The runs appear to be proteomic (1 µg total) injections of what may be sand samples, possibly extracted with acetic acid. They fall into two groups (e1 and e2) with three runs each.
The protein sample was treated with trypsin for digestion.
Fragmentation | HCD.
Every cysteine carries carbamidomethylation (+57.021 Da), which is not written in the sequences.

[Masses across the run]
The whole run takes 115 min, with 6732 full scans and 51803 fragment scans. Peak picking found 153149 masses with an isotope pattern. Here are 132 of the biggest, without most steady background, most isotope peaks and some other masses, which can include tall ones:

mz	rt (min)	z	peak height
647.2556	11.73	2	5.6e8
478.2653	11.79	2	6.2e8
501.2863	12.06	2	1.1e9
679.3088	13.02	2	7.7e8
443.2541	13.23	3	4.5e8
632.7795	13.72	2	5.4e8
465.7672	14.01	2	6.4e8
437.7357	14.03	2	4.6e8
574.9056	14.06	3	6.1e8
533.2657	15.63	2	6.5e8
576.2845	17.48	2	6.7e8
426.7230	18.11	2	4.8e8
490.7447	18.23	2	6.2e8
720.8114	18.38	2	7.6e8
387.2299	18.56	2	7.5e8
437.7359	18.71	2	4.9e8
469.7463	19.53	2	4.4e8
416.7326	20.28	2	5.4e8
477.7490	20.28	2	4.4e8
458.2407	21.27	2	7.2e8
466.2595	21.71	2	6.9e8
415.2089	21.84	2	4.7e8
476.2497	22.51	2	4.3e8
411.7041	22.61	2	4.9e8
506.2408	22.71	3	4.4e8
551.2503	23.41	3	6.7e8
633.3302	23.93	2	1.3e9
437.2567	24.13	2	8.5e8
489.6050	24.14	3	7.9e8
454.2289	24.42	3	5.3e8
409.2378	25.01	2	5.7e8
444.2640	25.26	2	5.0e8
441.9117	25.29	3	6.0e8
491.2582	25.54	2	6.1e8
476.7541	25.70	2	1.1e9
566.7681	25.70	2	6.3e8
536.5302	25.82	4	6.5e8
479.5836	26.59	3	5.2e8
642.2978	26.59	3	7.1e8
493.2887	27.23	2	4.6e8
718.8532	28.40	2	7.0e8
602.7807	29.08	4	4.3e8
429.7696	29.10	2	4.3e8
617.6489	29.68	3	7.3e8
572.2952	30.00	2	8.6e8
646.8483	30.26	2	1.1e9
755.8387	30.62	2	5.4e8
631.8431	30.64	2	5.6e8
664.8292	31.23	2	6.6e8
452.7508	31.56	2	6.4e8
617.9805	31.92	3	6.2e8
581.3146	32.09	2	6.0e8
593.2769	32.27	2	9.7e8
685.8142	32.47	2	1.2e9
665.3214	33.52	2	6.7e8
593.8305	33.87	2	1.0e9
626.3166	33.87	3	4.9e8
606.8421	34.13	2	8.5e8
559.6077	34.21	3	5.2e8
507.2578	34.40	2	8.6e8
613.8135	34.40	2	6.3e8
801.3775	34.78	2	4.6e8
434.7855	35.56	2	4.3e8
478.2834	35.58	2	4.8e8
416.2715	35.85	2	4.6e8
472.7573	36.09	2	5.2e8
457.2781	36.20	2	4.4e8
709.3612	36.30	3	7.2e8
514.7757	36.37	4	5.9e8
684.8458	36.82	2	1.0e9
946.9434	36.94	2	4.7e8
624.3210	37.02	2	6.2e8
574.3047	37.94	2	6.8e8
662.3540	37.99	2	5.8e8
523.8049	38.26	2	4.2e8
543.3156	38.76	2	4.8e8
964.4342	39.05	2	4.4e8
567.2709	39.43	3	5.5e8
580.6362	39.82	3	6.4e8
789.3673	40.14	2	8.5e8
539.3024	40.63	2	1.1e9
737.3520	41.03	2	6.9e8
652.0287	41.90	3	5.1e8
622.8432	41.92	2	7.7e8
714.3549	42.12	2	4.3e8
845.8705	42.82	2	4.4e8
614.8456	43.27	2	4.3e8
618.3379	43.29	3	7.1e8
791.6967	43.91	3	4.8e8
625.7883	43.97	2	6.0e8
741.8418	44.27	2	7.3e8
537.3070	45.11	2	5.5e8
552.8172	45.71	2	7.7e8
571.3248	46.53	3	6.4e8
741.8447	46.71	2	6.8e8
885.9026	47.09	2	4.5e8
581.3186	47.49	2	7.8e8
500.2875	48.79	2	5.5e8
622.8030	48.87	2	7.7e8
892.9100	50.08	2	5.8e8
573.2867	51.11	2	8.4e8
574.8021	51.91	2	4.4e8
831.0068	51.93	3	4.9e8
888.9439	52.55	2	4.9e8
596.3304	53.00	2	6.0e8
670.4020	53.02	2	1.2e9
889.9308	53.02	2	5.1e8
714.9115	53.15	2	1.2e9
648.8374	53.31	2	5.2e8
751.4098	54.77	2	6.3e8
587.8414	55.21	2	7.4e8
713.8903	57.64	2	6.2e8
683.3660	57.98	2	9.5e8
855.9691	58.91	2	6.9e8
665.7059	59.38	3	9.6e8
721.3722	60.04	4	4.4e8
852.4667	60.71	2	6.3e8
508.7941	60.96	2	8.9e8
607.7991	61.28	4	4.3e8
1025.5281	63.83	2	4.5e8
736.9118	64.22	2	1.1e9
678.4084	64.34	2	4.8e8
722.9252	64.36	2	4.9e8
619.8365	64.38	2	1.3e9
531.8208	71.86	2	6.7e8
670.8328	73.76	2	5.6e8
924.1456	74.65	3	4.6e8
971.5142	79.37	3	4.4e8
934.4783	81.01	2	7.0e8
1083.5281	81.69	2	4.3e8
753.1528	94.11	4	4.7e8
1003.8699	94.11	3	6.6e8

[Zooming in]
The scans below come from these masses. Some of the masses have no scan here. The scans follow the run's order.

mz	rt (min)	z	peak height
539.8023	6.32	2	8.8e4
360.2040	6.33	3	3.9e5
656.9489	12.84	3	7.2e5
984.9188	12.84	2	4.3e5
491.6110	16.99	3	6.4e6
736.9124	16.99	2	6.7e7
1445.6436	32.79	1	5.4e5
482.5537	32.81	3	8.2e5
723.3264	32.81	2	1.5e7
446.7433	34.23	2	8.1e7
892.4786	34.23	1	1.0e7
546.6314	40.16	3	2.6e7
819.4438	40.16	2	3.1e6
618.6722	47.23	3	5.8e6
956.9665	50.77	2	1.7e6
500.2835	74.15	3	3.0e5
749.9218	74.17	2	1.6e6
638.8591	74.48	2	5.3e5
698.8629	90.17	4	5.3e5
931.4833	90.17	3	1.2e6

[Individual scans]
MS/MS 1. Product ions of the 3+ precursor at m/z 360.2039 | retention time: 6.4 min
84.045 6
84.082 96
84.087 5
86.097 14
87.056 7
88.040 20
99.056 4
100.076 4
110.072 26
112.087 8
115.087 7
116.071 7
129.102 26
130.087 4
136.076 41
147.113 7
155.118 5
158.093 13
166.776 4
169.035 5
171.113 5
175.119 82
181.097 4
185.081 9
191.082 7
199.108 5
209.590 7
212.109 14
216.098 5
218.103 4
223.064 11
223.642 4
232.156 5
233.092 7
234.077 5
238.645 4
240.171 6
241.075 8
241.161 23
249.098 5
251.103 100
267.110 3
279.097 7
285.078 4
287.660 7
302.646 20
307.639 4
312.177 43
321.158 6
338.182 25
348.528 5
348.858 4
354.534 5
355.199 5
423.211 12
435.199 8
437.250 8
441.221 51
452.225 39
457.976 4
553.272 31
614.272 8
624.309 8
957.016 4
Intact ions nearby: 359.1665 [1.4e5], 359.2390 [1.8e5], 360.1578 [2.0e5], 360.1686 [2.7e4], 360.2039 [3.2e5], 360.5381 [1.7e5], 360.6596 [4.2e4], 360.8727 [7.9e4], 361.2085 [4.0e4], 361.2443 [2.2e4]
Putative IDs:
1) KKPTATNYR, probability 90%
Fragment annotation: {"immonium K-NH3": 84.082, "immonium N": 87.056, "immonium R-NH3": 112.087, "b(2)++": 129.102, "immonium Y": 136.076, "y(1)-NH3": 158.093, "y(1)": 175.119, "y(3)-NH3++": 218.103, "b(2)-NH3": 240.171, "y(2)-NH3": 321.158, "y(2)": 338.182, "p-NH3+++": 354.534, "y(3)-NH3": 435.199, "y(3)": 452.225, "y(4)": 553.272, "y(5)": 624.309}

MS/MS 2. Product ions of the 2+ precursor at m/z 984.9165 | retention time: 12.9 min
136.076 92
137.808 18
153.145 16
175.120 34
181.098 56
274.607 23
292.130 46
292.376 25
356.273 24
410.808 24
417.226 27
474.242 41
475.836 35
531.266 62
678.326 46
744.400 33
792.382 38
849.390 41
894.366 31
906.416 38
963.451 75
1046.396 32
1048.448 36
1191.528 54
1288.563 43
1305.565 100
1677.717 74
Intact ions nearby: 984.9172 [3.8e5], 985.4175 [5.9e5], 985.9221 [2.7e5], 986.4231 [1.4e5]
Putative IDs:
1) YQGGSGNGGGGNGGGGGFGGGGQR, probability 99%
Fragment annotation: {"immonium Y": 136.076, "y(1)": 175.120, "b(2)": 292.130, "y(4)": 417.226, "y(5)": 474.242, "y(6)": 531.266, "y(7)": 678.326, "y(9)": 792.382, "y(10)": 849.390, "y(23)-H2O++": 894.366, "y(11)": 906.416, "y(12)": 963.451, "b(13)-NH3": 1046.396, "y(15)": 1191.528, "y(17)-NH3": 1288.563, "y(17)": 1305.565, "y(22)": 1677.717}

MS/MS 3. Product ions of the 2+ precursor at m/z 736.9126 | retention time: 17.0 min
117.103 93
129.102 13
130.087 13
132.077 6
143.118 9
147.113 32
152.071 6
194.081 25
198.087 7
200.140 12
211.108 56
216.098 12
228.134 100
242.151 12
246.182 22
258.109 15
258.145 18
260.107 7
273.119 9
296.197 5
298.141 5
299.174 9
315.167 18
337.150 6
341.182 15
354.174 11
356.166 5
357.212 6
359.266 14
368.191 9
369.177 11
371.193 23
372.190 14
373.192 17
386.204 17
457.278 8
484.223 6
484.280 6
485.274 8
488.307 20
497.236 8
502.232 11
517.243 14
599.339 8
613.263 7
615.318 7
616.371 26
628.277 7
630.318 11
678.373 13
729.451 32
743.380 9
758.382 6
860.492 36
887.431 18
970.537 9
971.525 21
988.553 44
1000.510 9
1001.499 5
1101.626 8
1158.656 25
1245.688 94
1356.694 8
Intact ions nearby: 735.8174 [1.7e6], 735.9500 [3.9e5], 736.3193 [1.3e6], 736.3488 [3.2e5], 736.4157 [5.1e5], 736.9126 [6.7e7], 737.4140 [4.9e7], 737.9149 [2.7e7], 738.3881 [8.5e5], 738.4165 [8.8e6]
Putative IDs:
1) VQSGIQMLQEIVK, probability 99%
Fragment annotation: {"y(1)-H2O": 129.102, "y(1)-NH3": 130.087, "y(1)": 147.113, "int QS-H2O": 198.087, "a(2)": 200.140, "b(2)-NH3": 211.108, "int QS": 216.098, "b(2)": 228.134, "int IQ": 242.151, "y(2)": 246.182, "int QE": 258.109, "int SGI": 258.145, "int QM": 260.107, "int QSG": 273.119, "b(3)-NH3": 298.141, "int GIQ": 299.174, "b(3)": 315.167, "b(4)-H2O": 354.174, "y(3)": 359.266, "int LQE": 371.193, "b(4)": 372.190, "int IQM": 373.192, "int QSGI": 386.204, "a(5)": 457.278, "int LQEI": 484.280, "b(5)": 485.274, "y(4)": 488.307, "int MLQE": 502.232, "y(5)-NH3": 599.339, "y(5)": 616.371, "y(12)-H2O++": 678.373, "y(6)": 729.451, "y(7)": 860.492, "y(8)-H2O": 970.537, "y(8)-NH3": 971.525, "y(8)": 988.553, "y(9)": 1101.626, "y(10)": 1158.656, "y(11)": 1245.688}

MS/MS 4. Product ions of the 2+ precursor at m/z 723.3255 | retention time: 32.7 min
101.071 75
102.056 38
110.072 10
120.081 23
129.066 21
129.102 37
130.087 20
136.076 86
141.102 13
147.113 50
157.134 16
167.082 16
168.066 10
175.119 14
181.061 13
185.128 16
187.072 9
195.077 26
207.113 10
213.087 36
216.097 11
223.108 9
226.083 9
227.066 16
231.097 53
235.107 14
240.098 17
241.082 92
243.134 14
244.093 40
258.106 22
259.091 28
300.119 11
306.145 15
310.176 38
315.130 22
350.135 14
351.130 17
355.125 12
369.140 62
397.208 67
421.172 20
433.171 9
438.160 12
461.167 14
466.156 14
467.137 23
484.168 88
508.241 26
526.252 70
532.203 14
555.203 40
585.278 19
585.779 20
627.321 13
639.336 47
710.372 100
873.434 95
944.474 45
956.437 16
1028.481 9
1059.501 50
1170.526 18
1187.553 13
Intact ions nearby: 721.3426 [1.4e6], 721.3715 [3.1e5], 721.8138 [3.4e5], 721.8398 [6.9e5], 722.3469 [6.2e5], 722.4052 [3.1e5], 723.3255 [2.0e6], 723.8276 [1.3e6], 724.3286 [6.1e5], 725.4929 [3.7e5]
Putative IDs:
1) EEQDAYAIESYK, probability 99%
Fragment annotation: {"immonium Q": 101.071, "a(1)": 102.056, "y(1)-H2O": 129.102, "y(1)-NH3": 130.087, "immonium Y": 136.076, "y(1)": 147.113, "int AI-CO": 157.134, "int AI": 185.128, "int DA": 187.072, "int AY-CO": 207.113, "int QD-CO": 216.097, "a(2)": 231.097, "int AY": 235.107, "int EQ-H2O": 240.098, "b(2)-H2O": 241.082, "int IE": 243.134, "int QD": 244.093, "int EQ": 258.106, "b(2)": 259.091, "int AYA": 306.145, "y(2)": 310.176, "int QDA": 315.130, "int DAY": 350.135, "b(3)-H2O": 369.140, "y(3)": 397.208, "int DAYA": 421.172, "b(4)-H2O": 484.168, "y(4)-H2O": 508.241, "y(4)": 526.252, "b(5)-H2O": 555.203, "y(10)-H2O++": 585.278, "y(10)-H2O++ iso1": 585.779, "y(5)": 639.336, "y(6)": 710.372, "y(7)": 873.434, "y(8)": 944.474, "y(9)": 1059.501, "y(10)-NH3": 1170.526, "y(10)": 1187.553}

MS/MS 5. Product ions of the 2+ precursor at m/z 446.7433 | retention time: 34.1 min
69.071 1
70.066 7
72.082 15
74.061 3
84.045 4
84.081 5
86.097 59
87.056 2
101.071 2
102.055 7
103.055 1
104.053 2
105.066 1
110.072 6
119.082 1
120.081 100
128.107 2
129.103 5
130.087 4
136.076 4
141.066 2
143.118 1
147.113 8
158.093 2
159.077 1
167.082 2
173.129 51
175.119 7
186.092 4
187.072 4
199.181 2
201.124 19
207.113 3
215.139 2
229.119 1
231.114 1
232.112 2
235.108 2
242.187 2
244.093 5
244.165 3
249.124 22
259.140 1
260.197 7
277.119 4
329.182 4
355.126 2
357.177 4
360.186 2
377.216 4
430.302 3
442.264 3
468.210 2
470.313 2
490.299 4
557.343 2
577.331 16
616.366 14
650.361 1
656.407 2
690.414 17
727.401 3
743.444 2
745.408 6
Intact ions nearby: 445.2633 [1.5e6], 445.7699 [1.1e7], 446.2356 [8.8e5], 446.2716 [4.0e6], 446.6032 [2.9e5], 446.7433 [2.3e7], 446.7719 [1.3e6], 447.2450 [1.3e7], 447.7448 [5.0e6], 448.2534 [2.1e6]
Putative IDs:
1) FEGEGLLK, probability 99%
Fragment annotation: {"immonium E-H2O": 84.045, "immonium K-NH3": 84.081, "immonium L/I": 86.097, "immonium E": 102.055, "immonium F": 120.081, "y(1)-H2O": 129.103, "y(1)-NH3": 130.087, "y(1)": 147.113, "int EG-CO": 159.077, "int EG": 187.072, "y(2)-H2O": 242.187, "int GEG": 244.093, "a(2)": 249.124, "y(2)": 260.197, "b(2)": 277.119, "int GEGL": 357.177, "y(4)": 430.302, "y(6)": 616.366, "y(7)-H2O": 727.401, "y(7)": 745.408}

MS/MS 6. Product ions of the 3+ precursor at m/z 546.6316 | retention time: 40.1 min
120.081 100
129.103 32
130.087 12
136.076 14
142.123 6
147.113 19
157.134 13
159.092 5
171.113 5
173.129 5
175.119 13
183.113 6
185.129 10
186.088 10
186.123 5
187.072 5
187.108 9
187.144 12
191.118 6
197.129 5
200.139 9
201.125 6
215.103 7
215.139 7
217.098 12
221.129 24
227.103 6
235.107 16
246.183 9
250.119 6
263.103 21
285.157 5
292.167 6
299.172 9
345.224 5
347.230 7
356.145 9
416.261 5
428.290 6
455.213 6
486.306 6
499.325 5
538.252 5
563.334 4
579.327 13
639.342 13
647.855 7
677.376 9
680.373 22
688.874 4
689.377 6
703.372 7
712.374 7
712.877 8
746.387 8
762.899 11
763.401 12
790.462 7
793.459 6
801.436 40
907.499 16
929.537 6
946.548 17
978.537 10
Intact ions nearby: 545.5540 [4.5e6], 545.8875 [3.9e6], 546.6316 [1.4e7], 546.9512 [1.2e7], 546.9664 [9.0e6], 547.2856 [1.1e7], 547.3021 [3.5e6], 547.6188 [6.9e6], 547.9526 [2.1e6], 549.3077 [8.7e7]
Putative IDs:
1) LTEGGPHGVINFAVAR, probability 99%
Fragment annotation: {"immonium F": 120.081, "y(1)": 175.119, "a(2)": 187.144, "b(2)-H2O": 197.129, "b(2)": 215.139, "y(3)": 345.224, "y(4)": 416.261, "y(5)": 563.334, "y(13)-NH3++": 639.342, "y(13)++": 647.855, "y(6)": 677.376, "y(14)-H2O++": 703.372, "y(14)++": 712.374, "y(14)++ iso1": 712.877, "y(15)++": 762.899, "y(15)++ iso1": 763.401, "y(7)": 790.462, "y(9)": 946.548}
Another precursor seems to contribute: IANLTGALYR (2+), giving b(2) 185.129, b(3) 299.172, y(5) 579.327, y(6) 680.373, y(7) 793.459, y(8) 907.499, y(9) 978.537

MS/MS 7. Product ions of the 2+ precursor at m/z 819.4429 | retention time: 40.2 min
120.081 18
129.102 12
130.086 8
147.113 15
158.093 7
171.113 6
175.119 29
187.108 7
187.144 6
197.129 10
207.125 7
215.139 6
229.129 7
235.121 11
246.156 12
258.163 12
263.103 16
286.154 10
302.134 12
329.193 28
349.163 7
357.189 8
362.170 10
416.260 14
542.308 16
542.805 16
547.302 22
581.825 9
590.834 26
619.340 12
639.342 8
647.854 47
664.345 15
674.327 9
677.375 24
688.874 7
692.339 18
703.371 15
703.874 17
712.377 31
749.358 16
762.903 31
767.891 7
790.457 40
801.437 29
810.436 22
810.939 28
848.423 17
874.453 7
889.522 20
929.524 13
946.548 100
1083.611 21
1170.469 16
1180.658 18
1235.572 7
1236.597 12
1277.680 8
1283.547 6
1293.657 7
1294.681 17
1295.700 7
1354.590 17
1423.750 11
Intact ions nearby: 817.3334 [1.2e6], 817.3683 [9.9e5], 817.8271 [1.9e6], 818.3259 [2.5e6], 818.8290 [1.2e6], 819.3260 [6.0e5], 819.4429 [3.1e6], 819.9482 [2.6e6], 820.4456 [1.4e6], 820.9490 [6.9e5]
Same neutral mass as scan 6, in a different charge state and at about the same time. The peaks in common include that scan's y(1), y(4), y(6), y(7), y(9), y(13)++, y(14)++ and y(15)++.
Putative IDs:
1) LTEGGPHGVINFAVAR, probability 99%
Fragment annotation: {"immonium F": 120.081, "y(1)-NH3": 158.093, "int AV": 171.113, "y(1)": 175.119, "a(2)": 187.144, "b(2)-H2O": 197.129, "int PH-CO": 207.125, "b(2)": 215.139, "y(2)-NH3": 229.129, "int PH": 235.121, "y(2)": 246.156, "int GGPH": 349.163, "y(4)": 416.260, "y(10)++": 542.308, "y(10)++ iso1": 542.805, "y(11)++": 590.834, "y(12)++": 619.340, "y(13)-NH3++": 639.342, "y(13)++": 647.854, "a(7)": 664.345, "b(7)-H2O": 674.327, "y(6)": 677.375, "b(7)": 692.339, "y(14)-H2O++": 703.371, "y(14)-NH3++": 703.874, "y(14)++": 712.377, "b(8)": 749.358, "y(15)++": 762.903, "y(7)": 790.457, "p-H2O++": 810.436, "p-NH3++": 810.939, "b(9)": 848.423, "y(8)": 889.522, "y(9)-NH3": 929.524, "y(9)": 946.548, "y(10)": 1083.611, "y(11)": 1180.658, "y(13)-NH3": 1277.680, "b(13)": 1293.657, "y(14)": 1423.750}

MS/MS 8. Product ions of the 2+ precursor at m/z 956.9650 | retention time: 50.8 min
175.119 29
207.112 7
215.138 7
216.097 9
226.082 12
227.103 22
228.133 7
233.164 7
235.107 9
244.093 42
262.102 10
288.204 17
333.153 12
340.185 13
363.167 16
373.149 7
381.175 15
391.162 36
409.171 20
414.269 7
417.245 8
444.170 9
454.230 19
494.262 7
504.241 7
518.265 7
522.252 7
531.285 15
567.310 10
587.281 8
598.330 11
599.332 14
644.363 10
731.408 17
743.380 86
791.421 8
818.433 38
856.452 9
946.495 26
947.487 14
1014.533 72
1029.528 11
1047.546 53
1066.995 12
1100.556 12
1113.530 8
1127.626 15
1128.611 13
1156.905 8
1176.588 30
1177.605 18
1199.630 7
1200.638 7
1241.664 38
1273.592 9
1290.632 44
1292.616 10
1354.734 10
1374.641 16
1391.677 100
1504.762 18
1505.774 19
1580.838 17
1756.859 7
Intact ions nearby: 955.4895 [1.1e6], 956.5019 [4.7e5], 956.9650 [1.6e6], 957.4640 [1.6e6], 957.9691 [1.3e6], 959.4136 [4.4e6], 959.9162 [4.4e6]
Putative IDs:
1) SSSFITNETQSSLNELR, probability 99%
Fragment annotation: {"y(1)": 175.119, "int SF-CO": 207.112, "int IT": 215.138, "int TN": 216.097, "int LN": 228.133, "int SF": 235.107, "b(3)-H2O": 244.093, "b(3)": 262.102, "y(2)": 288.204, "a(4)": 381.175, "b(4)-H2O": 391.162, "b(4)": 409.171, "y(3)": 417.245, "a(5)": 494.262, "b(5)-H2O": 504.241, "b(5)": 522.252, "y(4)": 531.285, "y(5)": 644.363, "y(6)": 731.408, "y(7)": 818.433, "y(8)": 946.495, "y(9)-H2O": 1029.528, "y(9)": 1047.546, "y(10)": 1176.588, "y(11)-NH3": 1273.592, "y(11)": 1290.632, "y(12)-NH3": 1374.641, "y(12)": 1391.677, "y(13)": 1504.762, "y(13) iso1": 1505.774}

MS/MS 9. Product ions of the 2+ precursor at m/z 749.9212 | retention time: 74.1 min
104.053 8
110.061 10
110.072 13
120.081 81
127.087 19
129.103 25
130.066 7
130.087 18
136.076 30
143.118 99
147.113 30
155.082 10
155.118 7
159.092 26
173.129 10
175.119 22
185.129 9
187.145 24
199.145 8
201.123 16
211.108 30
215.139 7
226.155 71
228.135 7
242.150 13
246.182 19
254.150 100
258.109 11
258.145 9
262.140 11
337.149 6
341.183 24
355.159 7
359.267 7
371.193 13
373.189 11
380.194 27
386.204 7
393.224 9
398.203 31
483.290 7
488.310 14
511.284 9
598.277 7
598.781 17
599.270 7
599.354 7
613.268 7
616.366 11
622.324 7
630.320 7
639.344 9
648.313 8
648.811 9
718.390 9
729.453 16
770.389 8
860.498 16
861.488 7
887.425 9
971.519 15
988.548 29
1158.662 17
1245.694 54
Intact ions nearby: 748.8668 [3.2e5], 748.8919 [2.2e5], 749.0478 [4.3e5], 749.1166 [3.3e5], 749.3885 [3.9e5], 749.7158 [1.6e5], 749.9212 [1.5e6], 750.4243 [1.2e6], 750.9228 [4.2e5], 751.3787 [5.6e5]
Compared with scan 3, this peptide measures about 26.02 Da heavier. Recurring here: scan 3's y(3), y(4), y(5), y(6), y(7), y(8), y(10) and y(11). Moved by the same mass: that scan's b(2) to 254.150, b(3) to 341.183, b(4) to 398.203, b(5) to 511.284.
Putative IDs:
1) [+26.0157]-VQSGIQMLQEIVK, probability 90%
Fragment annotation: {"immonium M": 104.053, "y(1)-H2O": 129.103, "y(1)-NH3": 130.087, "y(1)": 147.113, "a(2)": 226.155, "int IQ": 242.150, "y(2)": 246.182, "b(2)": 254.150, "int QE": 258.109, "int SGI": 258.145, "b(3)": 341.183, "y(3)": 359.267, "int LQE": 371.193, "int IQM": 373.189, "b(4)-H2O": 380.194, "int QSGI": 386.204, "b(4)": 398.203, "a(5)": 483.290, "y(4)": 488.310, "b(5)": 511.284, "y(5)": 616.366, "b(6)-NH3": 622.324, "b(6)": 639.344, "y(6)": 729.453, "b(7)": 770.389, "y(7)": 860.498, "y(8)-NH3": 971.519, "y(8)": 988.548, "y(10)": 1158.662, "y(11)": 1245.694}

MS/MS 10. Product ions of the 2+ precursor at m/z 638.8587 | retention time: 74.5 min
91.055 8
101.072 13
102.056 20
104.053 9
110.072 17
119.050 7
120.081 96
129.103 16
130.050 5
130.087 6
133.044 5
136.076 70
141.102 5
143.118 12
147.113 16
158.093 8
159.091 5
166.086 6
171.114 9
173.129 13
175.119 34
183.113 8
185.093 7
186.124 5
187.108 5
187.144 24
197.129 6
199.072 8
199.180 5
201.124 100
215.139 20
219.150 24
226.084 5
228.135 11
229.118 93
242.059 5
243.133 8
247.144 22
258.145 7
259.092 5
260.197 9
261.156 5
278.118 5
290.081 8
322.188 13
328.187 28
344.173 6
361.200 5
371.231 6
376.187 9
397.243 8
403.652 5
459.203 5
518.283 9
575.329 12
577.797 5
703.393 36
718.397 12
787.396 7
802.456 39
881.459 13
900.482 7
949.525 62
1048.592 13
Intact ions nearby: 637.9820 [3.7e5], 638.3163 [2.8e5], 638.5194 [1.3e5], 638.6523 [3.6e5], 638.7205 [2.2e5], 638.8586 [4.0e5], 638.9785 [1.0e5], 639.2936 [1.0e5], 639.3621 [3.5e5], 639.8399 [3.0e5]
Putative IDs:
1) DLVFVQTLWR, probability 99%
Fragment annotation: {"immonium Q": 101.072, "immonium F": 120.081, "y(1)-NH3": 158.093, "immonium W": 159.091, "y(1)": 175.119, "int TL-CO": 187.144, "int TL-H2O": 197.129, "a(2)": 201.124, "int TL": 215.139, "int VF-CO": 219.150, "int VQ": 228.135, "b(2)": 229.118, "int VF": 247.144, "b(3)": 328.187, "y(2)-NH3": 344.173, "y(2)": 361.200, "y(4)": 575.329, "y(5)": 703.393, "y(6)": 802.456, "y(7)": 949.525, "y(8)": 1048.592}

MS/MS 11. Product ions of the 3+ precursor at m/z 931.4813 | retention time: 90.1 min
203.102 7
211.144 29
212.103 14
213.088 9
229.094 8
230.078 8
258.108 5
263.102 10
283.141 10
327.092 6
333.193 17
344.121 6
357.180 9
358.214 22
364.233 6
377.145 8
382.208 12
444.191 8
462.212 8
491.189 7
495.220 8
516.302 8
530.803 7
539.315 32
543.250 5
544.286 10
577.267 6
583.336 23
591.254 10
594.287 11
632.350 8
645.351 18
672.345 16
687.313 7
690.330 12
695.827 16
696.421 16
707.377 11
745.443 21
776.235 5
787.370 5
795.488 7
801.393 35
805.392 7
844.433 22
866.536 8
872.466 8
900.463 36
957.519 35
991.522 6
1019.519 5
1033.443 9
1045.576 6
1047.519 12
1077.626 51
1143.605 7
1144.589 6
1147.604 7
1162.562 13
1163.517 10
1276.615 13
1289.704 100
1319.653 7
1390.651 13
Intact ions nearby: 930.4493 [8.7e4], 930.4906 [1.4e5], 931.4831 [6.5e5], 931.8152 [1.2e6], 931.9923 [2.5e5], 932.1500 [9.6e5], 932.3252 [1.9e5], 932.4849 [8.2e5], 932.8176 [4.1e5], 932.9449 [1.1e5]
Putative IDs:
1) PIFWQEVFDNNIPDPNAVIHIWK, probability 99%
Fragment annotation: {"b(2)": 211.144, "int PN": 212.103, "int PD": 213.088, "int NN": 229.094, "int DN": 230.078, "int QE": 258.108, "int FD": 263.102, "int PNA": 283.141, "y(2)": 333.193, "int DNN": 344.121, "int QEV": 357.180, "b(3)": 358.214, "int IHI": 364.233, "int FDN": 377.145, "int PNAV": 382.208, "int WQE": 444.191, "int FWQ": 462.212, "int FDNN": 491.189, "int PDPNA": 495.220, "y(9)-NH3++": 530.803, "y(9)++": 539.315, "y(4)": 583.336, "int FWQE": 591.254, "int PDPNAV": 594.287, "int PNAVIH": 632.350, "y(11)++": 645.351, "b(5)": 672.345, "y(5)": 696.421, "y(6)": 795.488, "b(6)": 801.393, "y(7)": 866.536, "a(7)": 872.466, "b(7)": 900.463, "y(9)": 1077.626, "b(9)": 1162.562, "b(10)": 1276.615, "y(11)": 1289.704, "b(11)": 1390.651}

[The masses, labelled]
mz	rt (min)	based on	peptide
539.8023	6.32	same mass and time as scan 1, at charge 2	KKPTATNYR
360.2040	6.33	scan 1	KKPTATNYR
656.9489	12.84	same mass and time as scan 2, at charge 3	YQGGSGNGGGGNGGGGGFGGGGQR
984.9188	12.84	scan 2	YQGGSGNGGGGNGGGGGFGGGGQR
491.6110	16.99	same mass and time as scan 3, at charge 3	VQSGIQMLQEIVK
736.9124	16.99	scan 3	VQSGIQMLQEIVK
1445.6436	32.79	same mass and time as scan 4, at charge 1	EEQDAYAIESYK
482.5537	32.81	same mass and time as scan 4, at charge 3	EEQDAYAIESYK
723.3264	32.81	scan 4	EEQDAYAIESYK
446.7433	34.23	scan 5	FEGEGLLK
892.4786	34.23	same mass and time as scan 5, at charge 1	FEGEGLLK
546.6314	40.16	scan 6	LTEGGPHGVINFAVAR
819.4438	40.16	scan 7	LTEGGPHGVINFAVAR
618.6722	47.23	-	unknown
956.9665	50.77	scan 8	SSSFITNETQSSLNELR
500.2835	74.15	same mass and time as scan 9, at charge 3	[+26.0157]-VQSGIQMLQEIVK
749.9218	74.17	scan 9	[+26.0157]-VQSGIQMLQEIVK
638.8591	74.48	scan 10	DLVFVQTLWR
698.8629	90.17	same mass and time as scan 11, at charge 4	PIFWQEVFDNNIPDPNAVIHIWK
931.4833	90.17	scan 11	PIFWQEVFDNNIPDPNAVIHIWK